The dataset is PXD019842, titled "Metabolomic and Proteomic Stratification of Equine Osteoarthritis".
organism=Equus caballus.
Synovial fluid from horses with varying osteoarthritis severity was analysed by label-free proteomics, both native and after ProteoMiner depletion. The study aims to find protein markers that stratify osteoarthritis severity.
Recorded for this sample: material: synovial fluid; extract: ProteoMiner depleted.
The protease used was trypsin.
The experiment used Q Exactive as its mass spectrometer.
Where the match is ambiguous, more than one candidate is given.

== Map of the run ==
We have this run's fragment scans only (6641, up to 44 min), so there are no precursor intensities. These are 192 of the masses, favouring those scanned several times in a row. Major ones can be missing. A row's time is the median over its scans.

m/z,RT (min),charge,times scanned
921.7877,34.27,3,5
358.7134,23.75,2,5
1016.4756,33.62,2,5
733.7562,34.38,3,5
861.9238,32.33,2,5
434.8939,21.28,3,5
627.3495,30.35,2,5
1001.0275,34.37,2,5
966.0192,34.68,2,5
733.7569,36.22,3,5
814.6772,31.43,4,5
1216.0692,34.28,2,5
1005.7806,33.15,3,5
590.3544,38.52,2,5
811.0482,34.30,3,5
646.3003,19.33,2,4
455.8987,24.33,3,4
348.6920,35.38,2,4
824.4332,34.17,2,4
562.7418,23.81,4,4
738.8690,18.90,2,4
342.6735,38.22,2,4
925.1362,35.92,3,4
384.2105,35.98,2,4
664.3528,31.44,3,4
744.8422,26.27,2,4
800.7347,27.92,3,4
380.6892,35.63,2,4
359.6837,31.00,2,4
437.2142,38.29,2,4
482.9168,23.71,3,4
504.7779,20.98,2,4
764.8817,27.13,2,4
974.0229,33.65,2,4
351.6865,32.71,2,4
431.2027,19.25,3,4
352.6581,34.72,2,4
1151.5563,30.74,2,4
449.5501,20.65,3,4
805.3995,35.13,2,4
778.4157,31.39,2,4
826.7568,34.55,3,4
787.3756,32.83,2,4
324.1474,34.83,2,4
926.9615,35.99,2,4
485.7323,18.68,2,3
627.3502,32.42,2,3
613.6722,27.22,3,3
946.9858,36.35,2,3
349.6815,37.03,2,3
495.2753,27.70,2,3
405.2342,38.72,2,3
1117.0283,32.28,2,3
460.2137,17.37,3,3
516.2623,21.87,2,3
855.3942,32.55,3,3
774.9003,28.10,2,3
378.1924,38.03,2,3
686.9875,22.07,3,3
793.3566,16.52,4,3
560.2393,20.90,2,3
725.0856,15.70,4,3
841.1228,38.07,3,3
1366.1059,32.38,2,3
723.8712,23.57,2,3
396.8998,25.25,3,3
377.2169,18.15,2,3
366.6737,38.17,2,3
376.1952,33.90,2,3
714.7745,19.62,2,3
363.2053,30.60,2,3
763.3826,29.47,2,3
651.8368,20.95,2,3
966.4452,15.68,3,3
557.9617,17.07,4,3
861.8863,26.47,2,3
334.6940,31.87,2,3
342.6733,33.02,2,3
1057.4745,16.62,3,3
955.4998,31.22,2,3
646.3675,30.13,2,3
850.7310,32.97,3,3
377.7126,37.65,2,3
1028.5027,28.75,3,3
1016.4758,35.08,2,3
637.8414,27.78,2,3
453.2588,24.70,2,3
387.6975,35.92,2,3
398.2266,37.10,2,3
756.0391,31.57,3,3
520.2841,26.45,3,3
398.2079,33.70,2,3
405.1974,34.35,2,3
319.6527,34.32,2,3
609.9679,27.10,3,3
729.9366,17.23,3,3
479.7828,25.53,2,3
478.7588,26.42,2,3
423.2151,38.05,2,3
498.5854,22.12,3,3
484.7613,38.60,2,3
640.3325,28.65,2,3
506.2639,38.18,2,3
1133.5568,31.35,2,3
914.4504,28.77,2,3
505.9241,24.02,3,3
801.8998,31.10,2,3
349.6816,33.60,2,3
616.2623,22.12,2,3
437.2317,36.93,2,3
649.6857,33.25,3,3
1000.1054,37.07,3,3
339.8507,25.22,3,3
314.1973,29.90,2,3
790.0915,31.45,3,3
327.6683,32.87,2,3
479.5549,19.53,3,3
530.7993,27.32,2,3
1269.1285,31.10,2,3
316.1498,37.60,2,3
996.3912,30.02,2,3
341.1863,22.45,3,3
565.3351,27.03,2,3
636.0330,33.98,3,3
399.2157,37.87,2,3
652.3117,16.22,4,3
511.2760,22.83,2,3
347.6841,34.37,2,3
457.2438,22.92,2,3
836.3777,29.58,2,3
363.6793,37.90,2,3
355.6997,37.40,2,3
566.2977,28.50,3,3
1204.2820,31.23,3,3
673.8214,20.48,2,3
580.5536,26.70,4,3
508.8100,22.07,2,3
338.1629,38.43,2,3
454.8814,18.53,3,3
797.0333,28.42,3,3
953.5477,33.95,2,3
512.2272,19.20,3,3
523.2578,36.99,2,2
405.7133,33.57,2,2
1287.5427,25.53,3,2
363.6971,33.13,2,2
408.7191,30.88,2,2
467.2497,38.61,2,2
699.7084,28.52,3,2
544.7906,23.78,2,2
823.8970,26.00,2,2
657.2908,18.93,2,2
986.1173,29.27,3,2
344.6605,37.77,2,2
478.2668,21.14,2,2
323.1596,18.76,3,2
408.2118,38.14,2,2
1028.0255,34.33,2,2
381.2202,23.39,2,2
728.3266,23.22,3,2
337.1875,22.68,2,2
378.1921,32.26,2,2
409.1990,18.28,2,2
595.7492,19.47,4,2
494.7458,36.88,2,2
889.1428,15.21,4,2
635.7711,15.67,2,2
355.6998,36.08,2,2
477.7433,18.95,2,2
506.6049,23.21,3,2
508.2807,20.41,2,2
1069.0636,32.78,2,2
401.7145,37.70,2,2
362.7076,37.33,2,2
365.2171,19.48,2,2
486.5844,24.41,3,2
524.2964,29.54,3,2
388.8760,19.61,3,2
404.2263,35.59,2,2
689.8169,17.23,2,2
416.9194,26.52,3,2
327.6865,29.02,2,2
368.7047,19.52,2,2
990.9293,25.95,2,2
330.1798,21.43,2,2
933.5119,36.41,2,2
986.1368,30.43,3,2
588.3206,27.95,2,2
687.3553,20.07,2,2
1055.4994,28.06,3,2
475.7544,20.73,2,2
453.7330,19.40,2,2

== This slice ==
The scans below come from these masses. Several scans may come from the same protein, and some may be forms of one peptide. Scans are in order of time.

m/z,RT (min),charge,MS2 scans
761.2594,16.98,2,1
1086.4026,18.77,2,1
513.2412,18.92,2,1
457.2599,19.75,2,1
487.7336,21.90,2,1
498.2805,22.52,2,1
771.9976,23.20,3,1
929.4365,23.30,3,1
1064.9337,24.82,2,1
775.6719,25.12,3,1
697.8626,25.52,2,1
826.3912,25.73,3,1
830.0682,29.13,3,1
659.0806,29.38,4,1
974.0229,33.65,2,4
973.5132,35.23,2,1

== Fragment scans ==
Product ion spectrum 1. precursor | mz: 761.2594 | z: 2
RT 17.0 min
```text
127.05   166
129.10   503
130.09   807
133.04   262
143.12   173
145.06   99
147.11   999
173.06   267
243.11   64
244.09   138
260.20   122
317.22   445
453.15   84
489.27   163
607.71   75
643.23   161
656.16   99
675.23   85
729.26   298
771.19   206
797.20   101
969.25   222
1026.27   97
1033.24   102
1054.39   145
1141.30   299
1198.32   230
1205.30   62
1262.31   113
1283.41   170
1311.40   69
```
Candidate sequences:
1. GDAC[Carbamidomethyl]DDDM[Oxidation]DGDGIK and a sodium ion in place of a proton (+21.982 Da), position not fixed by the fragments | probable, 90%
Identified fragments: y1-H2O (129.10), y1-NH3 (130.09), imm(C(cam)) (133.04), a2 (145.06), y1 (147.11), b2 (173.06), b3 (244.09), y2 (260.20), y3 (317.22), y5 (489.27), y12-CH4SO(2+) (643.23), b6 (656.16), y12(2+) (675.23), prec-CH4SO(2+) (729.26), b7 (771.19), b9-CH4SO (969.25), b10-CH4SO (1026.27), b9 (1033.24), y10-CH4SO (1054.39), b11-CH4SO (1141.30), b12-CH4SO (1198.32), b11 (1205.30), b12 (1262.31), b13-CH4SO (1311.40)

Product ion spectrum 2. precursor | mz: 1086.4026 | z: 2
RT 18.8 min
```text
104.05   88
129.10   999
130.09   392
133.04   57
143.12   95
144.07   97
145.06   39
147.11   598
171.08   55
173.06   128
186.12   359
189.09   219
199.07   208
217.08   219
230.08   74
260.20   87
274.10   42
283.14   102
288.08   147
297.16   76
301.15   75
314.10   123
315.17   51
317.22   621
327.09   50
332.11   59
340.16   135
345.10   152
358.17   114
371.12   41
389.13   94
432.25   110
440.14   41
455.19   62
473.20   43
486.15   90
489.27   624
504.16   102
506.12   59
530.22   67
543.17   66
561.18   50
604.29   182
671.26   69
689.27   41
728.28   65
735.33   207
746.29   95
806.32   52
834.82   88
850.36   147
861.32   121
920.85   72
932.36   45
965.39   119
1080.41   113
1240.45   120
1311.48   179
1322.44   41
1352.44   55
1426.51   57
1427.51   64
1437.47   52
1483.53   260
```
Compared with scan 1, this peptide measures about 650.29 Da heavier. Recurring here: scan 1's y1, y2, y3 and y5.
Candidate sequences:
1. DTDGDGKGDAC[Carbamidomethyl]DDDMDGDGIK | secure, 99%
Identified fragments: imm(M) (104.05), y1-H2O (129.10), y1-NH3 (130.09), imm(C(cam)) (133.04), int DG-CO (145.06), y1 (147.11), int DG (173.06), int GK (186.12), a2 (189.09), b2-H2O (199.07), b2 (217.08), int GDG (230.08), y2 (260.20), int TDG (274.10), int DGD (288.08), int DGK (301.15), b3-H2O (314.10), y3 (317.22), b3 (332.11), int DGDG (345.10), int GDGK (358.17), b4-H2O (371.12), b4 (389.13), y4 (432.25), b5-H2O (486.15), y5 (489.27), b5 (504.16), int C[Carbamidomethyl]DDD (506.12), b6-H2O (543.17), b6 (561.18), y6 (604.29), b7-H2O (671.26), b7 (689.27), b8-H2O (728.28), y7 (735.33), b8 (746.29), y15(2+) (806.32), y16(2+) (834.82), y8 (850.36), b9 (861.32), y18(2+) (920.85), b10 (932.36), y9 (965.39), y10 (1080.41), y11 (1240.45), y12 (1311.48), b13 (1322.44), y13 (1426.51), y13 isotope (1427.51), b14 (1437.47), y14 (1483.53)

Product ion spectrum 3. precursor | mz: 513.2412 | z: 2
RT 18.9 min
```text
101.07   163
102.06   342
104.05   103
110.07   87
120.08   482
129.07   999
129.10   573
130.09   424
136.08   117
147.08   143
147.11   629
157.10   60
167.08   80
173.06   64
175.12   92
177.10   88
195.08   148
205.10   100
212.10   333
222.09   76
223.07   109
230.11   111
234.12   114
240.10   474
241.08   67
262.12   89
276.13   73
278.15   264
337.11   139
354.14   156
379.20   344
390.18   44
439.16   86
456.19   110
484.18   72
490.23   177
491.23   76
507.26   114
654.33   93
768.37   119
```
Candidate sequences:
1. EQNFQTMK | secure, 99%
Identified fragments: imm(Q) (101.07), a1 (102.06), imm(M) (104.05), imm(F) (120.08), y1-H2O (129.10), y1-NH3 (130.09), y1 (147.11), a2 (230.11), int NF-CO (234.12), b2-H2O (240.10), b2-NH3 (241.08), int NF (262.12), int FQ (276.13), y2 (278.15), b3-H2O (354.14), y3 (379.20), int QNF (390.18), y4-NH3 (490.23), int NFQT (491.23), y4 (507.26), y5 (654.33), y6 (768.37)

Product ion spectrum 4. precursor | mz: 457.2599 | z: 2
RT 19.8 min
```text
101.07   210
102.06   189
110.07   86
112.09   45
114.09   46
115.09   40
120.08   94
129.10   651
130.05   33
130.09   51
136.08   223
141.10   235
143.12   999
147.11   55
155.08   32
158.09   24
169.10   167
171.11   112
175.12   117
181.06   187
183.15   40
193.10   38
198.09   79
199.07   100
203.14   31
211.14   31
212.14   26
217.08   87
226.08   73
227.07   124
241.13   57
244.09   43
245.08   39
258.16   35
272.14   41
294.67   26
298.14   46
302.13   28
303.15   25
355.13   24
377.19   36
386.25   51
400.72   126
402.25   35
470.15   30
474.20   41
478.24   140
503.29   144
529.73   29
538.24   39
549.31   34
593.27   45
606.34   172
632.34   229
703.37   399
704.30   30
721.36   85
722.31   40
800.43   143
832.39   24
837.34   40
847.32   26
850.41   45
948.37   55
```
Candidate sequences:
1. IPAETLNR | secure, 99%
Identified fragments: imm(E) (102.06), imm(R-NH3) (112.09), y1-NH3 (158.09), y1 (175.12), a2 (183.15), b2 (211.14), y2-NH3 (272.14), int PAE (298.14), int AET (302.13), y7(2+) (400.72), y3 (402.25), y4 (503.29), y5 (632.34), y6 (703.37), y7 (800.43)

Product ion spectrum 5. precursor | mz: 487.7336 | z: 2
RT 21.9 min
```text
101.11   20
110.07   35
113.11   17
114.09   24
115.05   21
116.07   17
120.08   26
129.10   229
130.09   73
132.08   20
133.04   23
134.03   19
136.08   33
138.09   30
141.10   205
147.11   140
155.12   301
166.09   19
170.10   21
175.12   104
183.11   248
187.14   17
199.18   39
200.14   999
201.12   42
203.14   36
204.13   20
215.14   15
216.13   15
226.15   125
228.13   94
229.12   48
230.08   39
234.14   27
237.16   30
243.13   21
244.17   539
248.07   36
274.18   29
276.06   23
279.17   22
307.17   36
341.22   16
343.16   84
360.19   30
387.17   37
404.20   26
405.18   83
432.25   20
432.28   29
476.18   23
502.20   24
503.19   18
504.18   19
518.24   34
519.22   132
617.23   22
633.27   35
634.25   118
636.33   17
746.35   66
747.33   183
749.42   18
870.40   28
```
Candidate sequences:
1. NILDN[Deamidated]C[Carbamidomethyl]PK | secure, 99%
Identified fragments: imm(K) (101.11), y1-H2O (129.10), y1-NH3 (130.09), imm(C(cam)) (133.04), y1 (147.11), a2 (200.14), int LD-CO (201.12), y2-H2O (226.15), b2 (228.13), int LD (229.12), y2 (244.17), int N[Deamidated]C[Carbamidomethyl]-CO (248.07), int N[Deamidated]C[Carbamidomethyl] (276.06), b3 (341.22), y3-NH3 (387.17), y3 (404.20), y4-NH3 (502.20), int LDN[Deamidated]C[Carbamidomethyl] (504.18), y4 (519.22), y5-NH3 (617.23), y5 (634.25), y6 (747.33)

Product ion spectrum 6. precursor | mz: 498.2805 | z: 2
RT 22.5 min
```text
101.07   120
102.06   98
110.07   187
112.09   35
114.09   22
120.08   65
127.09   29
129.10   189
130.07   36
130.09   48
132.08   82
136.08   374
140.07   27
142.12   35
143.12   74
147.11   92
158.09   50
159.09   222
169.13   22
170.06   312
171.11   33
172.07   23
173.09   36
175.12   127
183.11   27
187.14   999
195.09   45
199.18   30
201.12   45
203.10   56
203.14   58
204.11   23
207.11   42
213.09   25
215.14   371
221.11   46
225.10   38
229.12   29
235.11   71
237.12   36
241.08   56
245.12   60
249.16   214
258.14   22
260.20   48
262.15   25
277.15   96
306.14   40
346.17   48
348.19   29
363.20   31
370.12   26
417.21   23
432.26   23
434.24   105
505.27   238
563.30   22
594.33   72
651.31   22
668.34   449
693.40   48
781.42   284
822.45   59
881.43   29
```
Candidate sequences:
1. TLIYSDKR | probable, 95%
Identified fragments: imm(R-NH3) (112.09), imm(Y) (136.08), y1-NH3 (158.09), y1 (175.12), a2 (187.14), b2 (215.14), int IY-CO (249.16), int IY (277.15), y4 (505.27), y5-NH3 (651.31), y5 (668.34), y6 (781.42)

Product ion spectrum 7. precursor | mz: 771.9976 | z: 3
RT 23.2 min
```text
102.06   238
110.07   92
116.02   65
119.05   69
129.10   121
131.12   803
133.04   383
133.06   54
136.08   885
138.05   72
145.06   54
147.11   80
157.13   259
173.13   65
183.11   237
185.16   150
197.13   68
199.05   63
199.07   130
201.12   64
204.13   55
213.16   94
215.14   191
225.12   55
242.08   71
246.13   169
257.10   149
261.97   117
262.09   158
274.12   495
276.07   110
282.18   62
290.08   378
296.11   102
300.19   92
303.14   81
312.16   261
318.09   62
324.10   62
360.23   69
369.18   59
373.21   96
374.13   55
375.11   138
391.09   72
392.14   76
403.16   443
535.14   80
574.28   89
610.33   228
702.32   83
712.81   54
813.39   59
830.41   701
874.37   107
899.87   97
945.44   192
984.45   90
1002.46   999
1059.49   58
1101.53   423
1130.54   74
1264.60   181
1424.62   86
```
Candidate sequences:
1. LC[Carbamidomethyl]EIGSDDC[Carbamidomethyl]YVGDGYSYRGK | secure, 99%
Identified fragments: imm(E) (102.06), y1-H2O (129.10), imm(C(cam)) (133.04), imm(Y) (136.08), int GS (145.06), y1 (147.11), y2 (204.13), a2 (246.13), int C[Carbamidomethyl]E-CO (262.09), b2 (274.12), int DC[Carbamidomethyl] (276.07), int C[Carbamidomethyl]E (290.08), int C[Carbamidomethyl]Y-CO (296.11), int SDD (318.09), int C[Carbamidomethyl]Y (324.10), y3 (360.23), int GSDD (375.11), int DDC[Carbamidomethyl] (391.09), b3 (403.16), y5 (610.33), y12(2+) (712.81), y7-NH3 (813.39), y7 (830.41), y16(2+) (899.87), y8 (945.44), y9-H2O (984.45), y9 (1002.46), y10 (1101.53), y11 (1264.60), y12 (1424.62)

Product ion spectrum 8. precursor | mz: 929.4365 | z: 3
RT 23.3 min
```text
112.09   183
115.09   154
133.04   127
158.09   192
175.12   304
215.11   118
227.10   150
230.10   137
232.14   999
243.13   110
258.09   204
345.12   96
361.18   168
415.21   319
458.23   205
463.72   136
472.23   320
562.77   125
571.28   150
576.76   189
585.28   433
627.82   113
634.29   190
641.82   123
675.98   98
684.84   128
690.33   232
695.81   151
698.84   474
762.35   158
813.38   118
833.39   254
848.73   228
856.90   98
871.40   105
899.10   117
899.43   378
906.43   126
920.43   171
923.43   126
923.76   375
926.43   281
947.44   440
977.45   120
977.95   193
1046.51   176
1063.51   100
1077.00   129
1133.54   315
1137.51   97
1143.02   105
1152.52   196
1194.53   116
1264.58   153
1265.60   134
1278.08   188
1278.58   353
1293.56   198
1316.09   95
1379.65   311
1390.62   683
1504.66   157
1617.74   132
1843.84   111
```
Candidate sequences:
1. IERNC[Carbamidomethyl]RNPELNPC[Carbamidomethyl]SVNAQC[Carbamidomethyl]IEGR | secure, 99%
Identified fragments: imm(R-NH3) (112.09), imm(C(cam)) (133.04), y1-NH3 (158.09), y1 (175.12), y2-NH3 (215.11), int PE (227.10), int PC[Carbamidomethyl]-CO (230.10), y2 (232.14), b2 (243.13), int PC[Carbamidomethyl] (258.09), int PC[Carbamidomethyl]S (345.12), y3 (361.18), b6(2+) (415.21), b7-NH3(2+) (463.72), b7(2+) (472.23), b9-NH3(2+) (576.76), b9(2+) (585.28), y5 (634.29), b10(2+) (641.82), b11-NH3(2+) (690.33), y12(2+) (695.81), b11(2+) (698.84), y6 (762.35), y7 (833.39), y21(3+) (848.73), b15(2+) (920.43), prec-H2O(3+) (923.43), prec-NH3(3+) (923.76), b7-NH3 (926.43), y8 (947.44), b16(2+) (977.45), b16(2+) isotope (977.95), y9 (1046.51), b18(2+) (1077.00), y10 (1133.54), y19(2+) (1137.51), b9-NH3 (1152.52), y20(2+) (1194.53), b10-NH3 (1265.60), b21(2+) (1278.08), b21(2+) isotope (1278.58), y11 (1293.56), b11-NH3 (1379.65), y12 (1390.62), y13 (1504.66), y14 (1617.74), y16 (1843.84)

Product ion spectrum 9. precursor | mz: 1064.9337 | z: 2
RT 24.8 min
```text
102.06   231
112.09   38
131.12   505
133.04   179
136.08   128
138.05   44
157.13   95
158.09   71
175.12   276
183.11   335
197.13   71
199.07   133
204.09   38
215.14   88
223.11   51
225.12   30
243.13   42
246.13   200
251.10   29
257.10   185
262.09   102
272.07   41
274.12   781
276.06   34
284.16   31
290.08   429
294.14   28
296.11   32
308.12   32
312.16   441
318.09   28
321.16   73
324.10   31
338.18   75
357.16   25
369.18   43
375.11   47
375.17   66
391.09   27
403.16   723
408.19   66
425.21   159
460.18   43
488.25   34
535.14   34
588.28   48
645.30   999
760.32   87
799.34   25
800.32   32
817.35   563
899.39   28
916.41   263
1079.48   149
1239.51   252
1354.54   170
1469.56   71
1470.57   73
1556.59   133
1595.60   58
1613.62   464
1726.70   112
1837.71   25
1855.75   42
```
Against scan 7, the neutral mass is about 185.12 Da lighter. Shared peaks include scan 7's b2 and b3. Shifted by that mass: scan 7's y3 to 175.12 (y1 here), y5 to 425.21 (y3 here), y7 to 645.30 (y5 here), y8 to 760.32 (y6 here), y9 to 817.35 (y7 here).
Candidate sequences:
1. LC[Carbamidomethyl]EIGSDDC[Carbamidomethyl]YVGDGYSYR | secure, 99%
Identified fragments: imm(E) (102.06), imm(R-NH3) (112.09), imm(C(cam)) (133.04), imm(Y) (136.08), y1-NH3 (158.09), y1 (175.12), int EI-CO (215.14), int YS-CO (223.11), int EI-H2O (225.12), int EI (243.13), a2 (246.13), int YS (251.10), int C[Carbamidomethyl]E-CO (262.09), int C[Carbamidomethyl]E-H2O (272.07), b2 (274.12), int DC[Carbamidomethyl] (276.06), int C[Carbamidomethyl]E (290.08), int C[Carbamidomethyl]Y-CO (296.11), int GYS (308.12), int SDD (318.09), y2-NH3 (321.16), int C[Carbamidomethyl]Y (324.10), y2 (338.18), int GSDD (375.11), a3 (375.17), int DDC[Carbamidomethyl] (391.09), b3 (403.16), y3-NH3 (408.19), y3 (425.21), int C[Carbamidomethyl]EIG (460.18), y4 (588.28), y5 (645.30), y6 (760.32), y7-H2O (799.34), y7-NH3 (800.32), y7 (817.35), y8-NH3 (899.39), y8 (916.41), y9 (1079.48), y10 (1239.51), y11 (1354.54), y12 (1469.56), y12 isotope (1470.57), y13 (1556.59), y14-H2O (1595.60), y14 (1613.62), y15 (1726.70), y16 (1855.75)

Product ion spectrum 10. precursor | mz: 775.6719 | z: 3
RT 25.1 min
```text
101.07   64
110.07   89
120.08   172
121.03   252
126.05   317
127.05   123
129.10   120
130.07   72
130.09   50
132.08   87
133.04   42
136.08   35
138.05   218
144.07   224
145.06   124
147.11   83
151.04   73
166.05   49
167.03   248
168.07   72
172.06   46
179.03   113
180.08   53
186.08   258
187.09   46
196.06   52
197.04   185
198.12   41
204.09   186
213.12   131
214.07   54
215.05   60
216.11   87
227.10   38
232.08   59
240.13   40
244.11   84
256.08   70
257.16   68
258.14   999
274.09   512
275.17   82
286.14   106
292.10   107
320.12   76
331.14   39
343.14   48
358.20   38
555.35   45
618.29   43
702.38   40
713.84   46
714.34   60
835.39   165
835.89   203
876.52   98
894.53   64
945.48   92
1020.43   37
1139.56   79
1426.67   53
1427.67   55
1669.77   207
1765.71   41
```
Candidate sequences:
1. [Carbamidomethyl]-DIFGDAC[Carbamidomethyl]DNC[Carbamidomethyl]RNVLNNDQK | outside chance, 35%
Identified fragments: imm(Q) (101.07), imm(F) (120.08), y1-H2O (129.10), y1-NH3 (130.09), imm(C(cam)) (133.04), a1 (145.06), y1 (147.11), y3-NH3(2+) (187.09), y4-NH3(2+) (244.11), y2-H2O (257.16), a2 (258.14), y2 (275.17), b2 (286.14), int FGD (320.12), y5 (618.29), y6-NH3 (714.34), y17(2+) (1020.43)

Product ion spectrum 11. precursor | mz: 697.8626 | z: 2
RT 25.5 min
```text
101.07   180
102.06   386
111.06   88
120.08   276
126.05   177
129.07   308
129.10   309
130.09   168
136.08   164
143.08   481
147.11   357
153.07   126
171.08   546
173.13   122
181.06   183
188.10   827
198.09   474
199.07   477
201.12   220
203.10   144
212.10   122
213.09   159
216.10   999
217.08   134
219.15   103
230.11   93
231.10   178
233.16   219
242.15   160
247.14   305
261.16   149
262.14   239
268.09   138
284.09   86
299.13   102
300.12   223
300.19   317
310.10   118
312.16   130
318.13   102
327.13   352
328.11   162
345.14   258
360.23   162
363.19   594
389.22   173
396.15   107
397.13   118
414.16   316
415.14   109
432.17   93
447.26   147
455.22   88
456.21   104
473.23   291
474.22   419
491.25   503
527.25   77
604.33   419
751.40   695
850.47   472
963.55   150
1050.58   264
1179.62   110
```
Candidate sequences:
1. NTESLVFIQTDK | secure, 99%
Identified fragments: imm(Q) (101.07), imm(E) (102.06), imm(F) (120.08), y1-H2O (129.10), y1-NH3 (130.09), y1 (147.11), int SL-CO (173.13), a2 (188.10), b2-H2O (198.09), b2-NH3 (199.07), int SL (201.12), int TE-CO (203.10), int QT-H2O (212.10), int TE-H2O (213.09), b2 (216.10), int ES (217.08), int VF-CO (219.15), int QT (230.11), int TE (231.10), int FI-CO (233.16), int IQ (242.15), int VF (247.14), int FI (261.16), y2 (262.14), int TES-H2O (300.12), int SLV (300.19), int TES (318.13), b3-H2O (327.13), b3-NH3 (328.11), b3 (345.14), int LVF (360.23), y3 (363.19), int FIQ (389.22), b4-H2O (414.16), b4-NH3 (415.14), b4 (432.17), int SLVF (447.26), y4-H2O (473.23), y4-NH3 (474.22), y4 (491.25), b5-H2O (527.25), y5 (604.33), y6 (751.40), y7 (850.47), y8 (963.55), y9 (1050.58), y10 (1179.62)

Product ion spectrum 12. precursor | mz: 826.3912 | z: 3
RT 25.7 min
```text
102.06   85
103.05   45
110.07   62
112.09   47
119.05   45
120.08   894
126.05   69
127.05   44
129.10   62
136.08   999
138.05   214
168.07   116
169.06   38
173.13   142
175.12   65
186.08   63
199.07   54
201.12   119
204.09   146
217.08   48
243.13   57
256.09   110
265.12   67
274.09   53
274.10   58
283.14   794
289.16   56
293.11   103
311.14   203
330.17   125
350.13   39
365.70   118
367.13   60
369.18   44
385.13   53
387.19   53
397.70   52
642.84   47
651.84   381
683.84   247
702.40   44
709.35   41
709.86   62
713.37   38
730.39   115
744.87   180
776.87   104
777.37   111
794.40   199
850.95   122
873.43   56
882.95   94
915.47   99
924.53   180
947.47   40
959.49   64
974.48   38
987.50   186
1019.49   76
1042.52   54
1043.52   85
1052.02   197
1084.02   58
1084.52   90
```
Candidate sequences:
1. FYEGSELVADSGVTIDTTM[Oxidation]RGGR | probable, 90%
Identified fragments: imm(E) (102.06), imm(R-NH3) (112.09), imm(F) (120.08), imm(Y) (136.08), int VT-CO (173.13), y1 (175.12), int SE-H2O (199.07), int VT (201.12), int SE (217.08), int EL (243.13), int EGS-H2O (256.09), int YE-CO (265.12), int EGS (274.10), a2 (283.14), y3 (289.16), int YE (293.11), b2 (311.14), int SEL (330.17), int YEG (350.13), y7-CH4SO(2+) (365.70), int GSEL (387.19), y7(2+) (397.70), y13-CH4SO(2+) (651.84), y13(2+) (683.84), y7-CH4SO (730.39), y15-CH4SO(2+) (744.87), y15(2+) (776.87), y7-NH3 (777.37), y17-CH4SO(2+) (850.95), y17(2+) (882.95), y18-CH4SO(2+) (915.47), y18(2+) (947.47), y20-CH4SO(2+) (987.50), y20(2+) (1019.49), y21-CH4SO(2+) (1052.02), y21(2+) (1084.02), y21(2+) isotope (1084.52)

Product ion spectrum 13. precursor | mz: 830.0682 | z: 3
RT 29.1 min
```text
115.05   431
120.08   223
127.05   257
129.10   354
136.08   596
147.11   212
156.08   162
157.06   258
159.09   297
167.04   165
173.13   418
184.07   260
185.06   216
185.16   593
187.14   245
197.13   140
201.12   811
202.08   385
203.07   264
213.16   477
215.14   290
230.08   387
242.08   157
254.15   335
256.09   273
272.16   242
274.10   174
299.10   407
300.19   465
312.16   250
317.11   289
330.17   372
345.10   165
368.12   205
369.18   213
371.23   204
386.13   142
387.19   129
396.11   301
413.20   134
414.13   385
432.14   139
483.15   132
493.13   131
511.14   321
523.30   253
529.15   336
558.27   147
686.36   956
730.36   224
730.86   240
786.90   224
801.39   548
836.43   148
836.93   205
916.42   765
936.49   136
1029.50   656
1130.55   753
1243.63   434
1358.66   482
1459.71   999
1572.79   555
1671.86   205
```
Candidate sequences:
1. GGSDNDASLVITDLTLDDYGRYK | secure, 99%
Identified fragments: b2 (115.05), y1-H2O (129.10), imm(Y) (136.08), y1 (147.11), int SL-CO (173.13), b3-H2O (184.07), int SD-H2O (185.06), int LV-CO (185.16), int IT-CO (187.14), int IT-H2O (197.13), int SL (201.12), b3 (202.08), int SD (203.07), int LV (213.16), int IT (215.14), int DN (230.08), int ASL-H2O (254.15), int DAS-H2O (256.09), int ASL (272.16), int DAS (274.10), b4-H2O (299.10), int SLV (300.19), int ITD-H2O (312.16), b4 (317.11), int ITD (330.17), int DND (345.10), int ASLV (371.23), int DASL (387.19), b5-NH3 (414.13), int SDND (432.14), y4 (523.30), b6-NH3 (529.15), y5 (686.36), y12(2+) (730.36), y12(2+) isotope (730.86), y13(2+) (786.90), y6 (801.39), y14(2+) (836.43), y14(2+) isotope (836.93), y16(2+) (936.49), y10 (1243.63), b14 (1358.66), b15 (1459.71), b16 (1572.79), y14 (1671.86)

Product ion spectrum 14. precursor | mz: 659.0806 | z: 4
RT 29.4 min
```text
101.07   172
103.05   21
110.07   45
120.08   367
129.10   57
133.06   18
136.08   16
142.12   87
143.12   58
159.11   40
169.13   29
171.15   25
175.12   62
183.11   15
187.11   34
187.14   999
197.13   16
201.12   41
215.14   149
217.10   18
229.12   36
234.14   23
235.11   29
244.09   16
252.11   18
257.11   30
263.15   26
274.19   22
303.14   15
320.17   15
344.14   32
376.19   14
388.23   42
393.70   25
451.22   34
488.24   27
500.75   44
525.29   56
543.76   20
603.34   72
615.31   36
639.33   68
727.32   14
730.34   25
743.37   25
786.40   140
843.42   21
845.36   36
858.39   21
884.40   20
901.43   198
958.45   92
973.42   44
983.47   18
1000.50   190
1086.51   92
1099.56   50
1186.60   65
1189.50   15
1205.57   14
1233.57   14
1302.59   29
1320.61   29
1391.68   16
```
Candidate sequences:
1. TILDDLRTEDQFSVVDFNHNVR | secure, 99%
Identified fragments: imm(Q) (101.07), imm(H) (110.07), imm(F) (120.08), int SV-CO (159.11), y1 (175.12), int SV (187.11), a2 (187.14), b2-H2O (197.13), int LD-CO (201.12), b2 (215.14), int FS-H2O (217.10), int LD (229.12), int FS (235.11), int DQ (244.09), int NH (252.11), y4(2+) (263.15), y2 (274.19), y5(2+) (320.17), int LDD (344.14), y3 (388.23), y6(2+) (393.70), y7(2+) (451.22), y8(2+) (500.75), y4 (525.29), y5 (639.33), y6 (786.40), y7-NH3 (884.40), y7 (901.43), y8-NH3 (983.47), y8 (1000.50), y9 (1099.56), y10 (1186.60)

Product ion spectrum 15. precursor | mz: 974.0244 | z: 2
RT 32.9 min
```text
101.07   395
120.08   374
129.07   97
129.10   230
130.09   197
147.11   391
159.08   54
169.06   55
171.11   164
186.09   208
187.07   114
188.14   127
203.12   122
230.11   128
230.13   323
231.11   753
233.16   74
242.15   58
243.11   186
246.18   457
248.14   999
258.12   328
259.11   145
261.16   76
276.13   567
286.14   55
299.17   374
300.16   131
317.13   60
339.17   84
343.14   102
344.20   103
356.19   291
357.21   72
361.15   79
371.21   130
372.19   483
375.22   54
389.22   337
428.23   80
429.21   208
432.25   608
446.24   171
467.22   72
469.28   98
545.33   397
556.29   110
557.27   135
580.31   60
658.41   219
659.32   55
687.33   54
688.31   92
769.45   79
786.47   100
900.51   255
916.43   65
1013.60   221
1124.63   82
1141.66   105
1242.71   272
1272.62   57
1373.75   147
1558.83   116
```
Candidate sequences:
1. QFLGQMTQLNQLLGEVK | secure, 99%
Identified fragments: a1 (101.07), imm(F) (120.08), y1-H2O (129.10), y1-NH3 (130.09), y1 (147.11), int GE-CO (159.08), int GE-H2O (169.06), int LG (171.11), int GQ (186.09), int GE (187.07), int TQ (230.11), int FL-CO (233.16), int QL (242.15), int NQ (243.11), y2 (246.18), a2 (248.14), b2-H2O (258.12), b2-NH3 (259.11), int FL (261.16), b2 (276.13), int GEV (286.14), int LGQ (299.17), int LGE (300.16), int GQM (317.13), int QMT-H2O (343.14), int QLN (356.19), y3-H2O (357.21), int QMT (361.15), b3-H2O (371.21), b3-NH3 (372.19), y3 (375.22), b3 (389.22), b4-H2O (428.23), b4-NH3 (429.21), y4 (432.25), b4 (446.24), int LNQL (469.28), y5 (545.33), b5-H2O (556.29), b5-NH3 (557.27), y6 (658.41), b6-H2O (687.33), b6-NH3 (688.31), y7-NH3 (769.45), y7 (786.47), y8 (900.51), b8-H2O (916.43), y9 (1013.60), y10-NH3 (1124.63), y10 (1141.66), y11 (1242.71), y12 (1373.75), y14 (1558.83)

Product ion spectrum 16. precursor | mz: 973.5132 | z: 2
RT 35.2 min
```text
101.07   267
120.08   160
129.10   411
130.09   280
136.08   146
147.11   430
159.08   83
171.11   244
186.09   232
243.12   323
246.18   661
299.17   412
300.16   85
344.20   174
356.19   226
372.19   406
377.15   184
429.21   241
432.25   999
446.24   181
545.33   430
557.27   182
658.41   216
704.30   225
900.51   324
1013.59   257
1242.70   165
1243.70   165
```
Compared with scan 15, this peptide measures about 1.02 Da lighter. The peaks in common include that scan's y1, y2, y4, y5, y6, y8, y9 and y11.
Candidate sequences:
1. [Gln->pyro-Glu]-QFLGQM[Oxidation]TQLNQLLGEVK | probable, 90%
Identified fragments: imm(Q) (101.07), imm(F) (120.08), y1-H2O (129.10), y1-NH3 (130.09), y1 (147.11), int LG (171.11), int GQ (186.09), y2 (246.18), int LGQ (299.17), int LGE (300.16), a3 (344.20), int QLN (356.19), b3 (372.19), int QM[Oxidation]T (377.15), b4 (429.21), y4 (432.25), int FLGQ (446.24), y5 (545.33), b5 (557.27), y6 (658.41), b6 (704.30), y8 (900.51), y9 (1013.59), y11 (1242.70), y11 isotope (1243.70)

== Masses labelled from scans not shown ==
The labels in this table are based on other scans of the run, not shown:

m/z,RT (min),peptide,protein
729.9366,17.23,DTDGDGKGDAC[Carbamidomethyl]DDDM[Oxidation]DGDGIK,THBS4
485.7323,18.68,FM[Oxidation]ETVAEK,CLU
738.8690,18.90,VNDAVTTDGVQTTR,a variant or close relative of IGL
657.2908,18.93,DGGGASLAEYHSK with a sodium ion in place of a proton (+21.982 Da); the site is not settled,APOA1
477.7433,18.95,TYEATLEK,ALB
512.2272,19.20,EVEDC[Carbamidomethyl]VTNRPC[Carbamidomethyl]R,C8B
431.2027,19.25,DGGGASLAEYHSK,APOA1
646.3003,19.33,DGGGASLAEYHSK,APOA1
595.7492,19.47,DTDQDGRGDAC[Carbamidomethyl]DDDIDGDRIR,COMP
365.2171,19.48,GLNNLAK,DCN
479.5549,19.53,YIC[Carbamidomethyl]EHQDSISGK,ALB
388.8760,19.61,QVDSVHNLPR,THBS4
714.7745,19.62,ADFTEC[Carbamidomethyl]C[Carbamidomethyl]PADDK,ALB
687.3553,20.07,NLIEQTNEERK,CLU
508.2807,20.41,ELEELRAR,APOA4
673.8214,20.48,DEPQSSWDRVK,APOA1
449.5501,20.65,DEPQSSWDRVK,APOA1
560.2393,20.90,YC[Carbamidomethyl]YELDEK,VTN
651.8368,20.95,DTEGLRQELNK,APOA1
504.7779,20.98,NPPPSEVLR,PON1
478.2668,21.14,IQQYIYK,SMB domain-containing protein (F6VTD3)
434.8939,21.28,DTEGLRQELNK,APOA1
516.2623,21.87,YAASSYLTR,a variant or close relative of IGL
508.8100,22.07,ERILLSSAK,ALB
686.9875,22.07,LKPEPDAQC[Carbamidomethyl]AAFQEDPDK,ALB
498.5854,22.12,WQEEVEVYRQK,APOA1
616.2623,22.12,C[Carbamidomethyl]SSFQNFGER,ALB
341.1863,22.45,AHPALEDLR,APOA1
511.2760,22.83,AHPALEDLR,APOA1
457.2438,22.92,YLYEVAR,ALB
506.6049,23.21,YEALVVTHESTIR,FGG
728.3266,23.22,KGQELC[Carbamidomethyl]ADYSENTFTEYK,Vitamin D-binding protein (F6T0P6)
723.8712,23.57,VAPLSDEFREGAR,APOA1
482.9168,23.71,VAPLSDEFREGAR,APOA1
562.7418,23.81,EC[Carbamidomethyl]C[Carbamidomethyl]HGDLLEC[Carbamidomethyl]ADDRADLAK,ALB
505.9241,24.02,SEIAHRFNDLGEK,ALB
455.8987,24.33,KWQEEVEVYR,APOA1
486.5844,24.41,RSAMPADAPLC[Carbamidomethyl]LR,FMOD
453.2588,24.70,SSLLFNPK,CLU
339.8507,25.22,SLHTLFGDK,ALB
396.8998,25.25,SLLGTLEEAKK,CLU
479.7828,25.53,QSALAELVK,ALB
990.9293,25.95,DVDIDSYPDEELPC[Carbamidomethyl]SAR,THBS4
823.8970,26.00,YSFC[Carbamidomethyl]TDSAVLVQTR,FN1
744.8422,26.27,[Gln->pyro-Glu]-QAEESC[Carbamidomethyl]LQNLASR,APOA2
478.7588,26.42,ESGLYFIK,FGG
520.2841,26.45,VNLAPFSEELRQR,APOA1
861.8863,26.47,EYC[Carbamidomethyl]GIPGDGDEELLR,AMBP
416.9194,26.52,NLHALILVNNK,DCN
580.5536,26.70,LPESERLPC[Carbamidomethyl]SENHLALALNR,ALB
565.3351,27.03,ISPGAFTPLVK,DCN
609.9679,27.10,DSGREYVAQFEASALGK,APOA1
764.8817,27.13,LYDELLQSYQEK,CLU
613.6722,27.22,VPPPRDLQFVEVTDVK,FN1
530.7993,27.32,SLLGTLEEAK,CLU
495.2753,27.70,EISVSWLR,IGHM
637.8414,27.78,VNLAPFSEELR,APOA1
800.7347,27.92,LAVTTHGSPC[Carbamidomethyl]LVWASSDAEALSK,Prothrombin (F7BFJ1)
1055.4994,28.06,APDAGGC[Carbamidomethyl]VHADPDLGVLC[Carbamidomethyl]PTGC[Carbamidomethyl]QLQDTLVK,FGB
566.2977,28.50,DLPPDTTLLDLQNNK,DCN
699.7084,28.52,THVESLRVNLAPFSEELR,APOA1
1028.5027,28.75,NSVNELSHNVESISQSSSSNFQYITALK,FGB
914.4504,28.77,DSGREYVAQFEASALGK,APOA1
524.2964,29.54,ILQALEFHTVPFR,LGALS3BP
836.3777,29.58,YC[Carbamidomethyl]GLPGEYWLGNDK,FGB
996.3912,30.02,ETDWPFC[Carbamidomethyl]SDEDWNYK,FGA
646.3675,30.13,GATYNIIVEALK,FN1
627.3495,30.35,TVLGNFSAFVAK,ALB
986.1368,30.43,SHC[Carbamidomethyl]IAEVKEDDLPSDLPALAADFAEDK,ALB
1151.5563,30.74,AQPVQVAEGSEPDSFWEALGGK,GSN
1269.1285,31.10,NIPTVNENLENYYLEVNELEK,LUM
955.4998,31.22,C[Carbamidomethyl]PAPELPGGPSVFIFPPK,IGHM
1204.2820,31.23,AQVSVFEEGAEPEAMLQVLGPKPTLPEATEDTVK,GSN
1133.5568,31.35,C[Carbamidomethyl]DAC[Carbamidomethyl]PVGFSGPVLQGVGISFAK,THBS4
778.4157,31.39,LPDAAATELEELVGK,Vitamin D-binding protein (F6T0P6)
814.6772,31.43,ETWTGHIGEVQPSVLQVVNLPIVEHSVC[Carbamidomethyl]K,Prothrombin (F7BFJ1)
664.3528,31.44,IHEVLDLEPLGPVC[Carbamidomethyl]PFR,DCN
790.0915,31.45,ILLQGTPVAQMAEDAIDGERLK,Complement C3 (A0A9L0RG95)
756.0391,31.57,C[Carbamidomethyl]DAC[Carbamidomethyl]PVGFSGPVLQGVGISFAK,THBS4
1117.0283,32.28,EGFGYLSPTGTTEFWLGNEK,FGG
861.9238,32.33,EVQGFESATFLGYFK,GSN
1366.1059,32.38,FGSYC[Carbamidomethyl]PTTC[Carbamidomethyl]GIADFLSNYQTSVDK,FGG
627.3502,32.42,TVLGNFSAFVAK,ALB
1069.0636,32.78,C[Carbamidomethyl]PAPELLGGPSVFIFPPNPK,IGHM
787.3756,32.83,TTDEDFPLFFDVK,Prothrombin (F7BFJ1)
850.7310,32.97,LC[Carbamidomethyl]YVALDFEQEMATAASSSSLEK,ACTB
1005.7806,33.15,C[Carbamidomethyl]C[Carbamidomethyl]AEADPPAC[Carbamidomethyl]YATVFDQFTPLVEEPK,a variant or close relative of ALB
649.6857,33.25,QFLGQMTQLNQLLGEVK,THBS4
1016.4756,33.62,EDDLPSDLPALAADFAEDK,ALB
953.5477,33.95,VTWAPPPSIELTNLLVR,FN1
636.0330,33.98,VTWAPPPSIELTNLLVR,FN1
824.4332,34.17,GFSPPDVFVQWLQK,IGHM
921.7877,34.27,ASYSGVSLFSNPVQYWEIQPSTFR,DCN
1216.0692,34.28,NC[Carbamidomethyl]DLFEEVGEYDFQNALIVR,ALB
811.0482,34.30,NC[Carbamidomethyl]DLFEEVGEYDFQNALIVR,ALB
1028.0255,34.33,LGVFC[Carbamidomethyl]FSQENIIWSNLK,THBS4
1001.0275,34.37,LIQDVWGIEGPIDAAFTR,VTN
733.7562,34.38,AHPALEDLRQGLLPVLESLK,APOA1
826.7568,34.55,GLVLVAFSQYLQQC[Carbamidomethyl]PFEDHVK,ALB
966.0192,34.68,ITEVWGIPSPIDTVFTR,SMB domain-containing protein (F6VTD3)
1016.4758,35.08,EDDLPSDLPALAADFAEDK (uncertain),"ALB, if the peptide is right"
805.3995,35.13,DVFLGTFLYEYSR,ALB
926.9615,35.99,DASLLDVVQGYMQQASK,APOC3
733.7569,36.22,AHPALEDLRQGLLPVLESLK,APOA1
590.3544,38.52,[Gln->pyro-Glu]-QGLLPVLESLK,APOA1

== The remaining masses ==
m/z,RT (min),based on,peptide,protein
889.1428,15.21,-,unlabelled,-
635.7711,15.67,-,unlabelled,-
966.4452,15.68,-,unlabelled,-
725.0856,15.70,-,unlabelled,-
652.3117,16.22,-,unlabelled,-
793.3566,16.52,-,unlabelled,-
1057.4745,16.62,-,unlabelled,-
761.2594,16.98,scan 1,GDAC[Carbamidomethyl]DDDM[Oxidation]DGDGIK with a sodium ion in place of a proton (+21.982 Da); the site is not settled,THBS4
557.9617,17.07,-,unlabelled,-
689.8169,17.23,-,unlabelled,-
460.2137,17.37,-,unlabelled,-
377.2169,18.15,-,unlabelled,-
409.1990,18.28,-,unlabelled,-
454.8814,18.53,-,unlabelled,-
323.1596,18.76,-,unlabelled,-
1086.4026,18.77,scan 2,DTDGDGKGDAC[Carbamidomethyl]DDDMDGDGIK,THBS4
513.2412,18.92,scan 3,EQNFQTMK,A2M
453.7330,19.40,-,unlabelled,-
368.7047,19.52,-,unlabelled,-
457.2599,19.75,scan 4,IPAETLNR,TGFBI
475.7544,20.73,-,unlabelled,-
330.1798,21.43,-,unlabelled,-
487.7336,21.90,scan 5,NILDN[Deamidated]C[Carbamidomethyl]PK,THBS4
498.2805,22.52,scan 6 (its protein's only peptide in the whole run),TLIYSDKR,IGL (rests on one peptide)
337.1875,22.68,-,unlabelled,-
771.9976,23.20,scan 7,LC[Carbamidomethyl]EIGSDDC[Carbamidomethyl]YVGDGYSYRGK,HABP2
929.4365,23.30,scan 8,IERNC[Carbamidomethyl]RNPELNPC[Carbamidomethyl]SVNAQC[Carbamidomethyl]IEGR,THBS4
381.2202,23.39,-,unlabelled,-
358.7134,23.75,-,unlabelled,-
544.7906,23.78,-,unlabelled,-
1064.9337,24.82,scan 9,LC[Carbamidomethyl]EIGSDDC[Carbamidomethyl]YVGDGYSYR,HABP2
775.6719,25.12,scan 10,[Carbamidomethyl]-DIFGDAC[Carbamidomethyl]DNC[Carbamidomethyl]RNVLNNDQK (only a guess),"THBS4, if the peptide is right"
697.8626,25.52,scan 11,NTESLVFIQTDK,A2M
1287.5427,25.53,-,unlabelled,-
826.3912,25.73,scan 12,FYEGSELVADSGVTIDTTM[Oxidation]RGGR,THBS4
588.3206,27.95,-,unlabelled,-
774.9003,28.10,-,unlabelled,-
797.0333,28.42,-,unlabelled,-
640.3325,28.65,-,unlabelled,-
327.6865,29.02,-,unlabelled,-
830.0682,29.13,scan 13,GGSDNDASLVITDLTLDDYGRYK,HAPLN1
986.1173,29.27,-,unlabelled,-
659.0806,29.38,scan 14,TILDDLRTEDQFSVVDFNHNVR,ITIH2
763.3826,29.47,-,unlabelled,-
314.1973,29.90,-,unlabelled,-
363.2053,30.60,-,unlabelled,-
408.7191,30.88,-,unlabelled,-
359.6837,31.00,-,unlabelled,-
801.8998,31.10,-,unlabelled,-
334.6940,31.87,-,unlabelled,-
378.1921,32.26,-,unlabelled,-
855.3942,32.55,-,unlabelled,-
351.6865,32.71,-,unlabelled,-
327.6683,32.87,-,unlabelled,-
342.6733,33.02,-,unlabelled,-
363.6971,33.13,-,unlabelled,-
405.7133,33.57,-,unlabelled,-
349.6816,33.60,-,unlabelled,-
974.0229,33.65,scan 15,QFLGQMTQLNQLLGEVK,THBS4
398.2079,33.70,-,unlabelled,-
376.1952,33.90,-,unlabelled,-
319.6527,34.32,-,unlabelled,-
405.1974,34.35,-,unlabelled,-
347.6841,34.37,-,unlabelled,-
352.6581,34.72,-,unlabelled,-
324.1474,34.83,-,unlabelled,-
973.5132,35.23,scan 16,[Gln->pyro-Glu]-QFLGQM[Oxidation]TQLNQLLGEVK,THBS4
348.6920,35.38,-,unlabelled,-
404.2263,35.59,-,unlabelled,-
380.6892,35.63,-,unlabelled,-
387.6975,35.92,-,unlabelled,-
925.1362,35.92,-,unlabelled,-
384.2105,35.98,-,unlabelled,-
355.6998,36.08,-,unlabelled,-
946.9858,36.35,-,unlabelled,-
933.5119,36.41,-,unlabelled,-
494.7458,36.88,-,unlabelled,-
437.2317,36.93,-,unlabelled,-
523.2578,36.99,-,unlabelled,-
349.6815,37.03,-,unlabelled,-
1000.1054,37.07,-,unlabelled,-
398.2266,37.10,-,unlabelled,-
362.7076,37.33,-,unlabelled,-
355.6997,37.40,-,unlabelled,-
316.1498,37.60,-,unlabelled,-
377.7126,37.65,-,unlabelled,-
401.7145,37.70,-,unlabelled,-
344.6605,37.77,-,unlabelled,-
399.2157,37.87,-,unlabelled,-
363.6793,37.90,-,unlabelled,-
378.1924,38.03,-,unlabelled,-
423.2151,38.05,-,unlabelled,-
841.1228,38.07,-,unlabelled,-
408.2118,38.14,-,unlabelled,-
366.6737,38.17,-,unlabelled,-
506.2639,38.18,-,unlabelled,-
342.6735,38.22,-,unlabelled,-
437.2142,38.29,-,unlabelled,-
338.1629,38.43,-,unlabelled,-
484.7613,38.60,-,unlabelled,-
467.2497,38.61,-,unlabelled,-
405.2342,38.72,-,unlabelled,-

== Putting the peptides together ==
- Scans 1, 2, 5, 8, 12, 15 and 16: 6 peptides of Thrombospondin-4 (THBS4, F7E0P3). These scans cover residues 222-238, 420-442, 556-584 and 898-920 of its 961 residues. Scan 10 may belong here too.
- Scans 3 and 11: 2 peptides of Alpha-2-macroglobulin (A2M, F6QAD8). These scans cover residues 124-135 and 313-320 of its 1467 residues.
- Scans 7 and 9: 2 peptides of Factor VII-activating protease (HABP2, A0A5F5PJC3). These scans cover residues 145-164 of its 519 residues.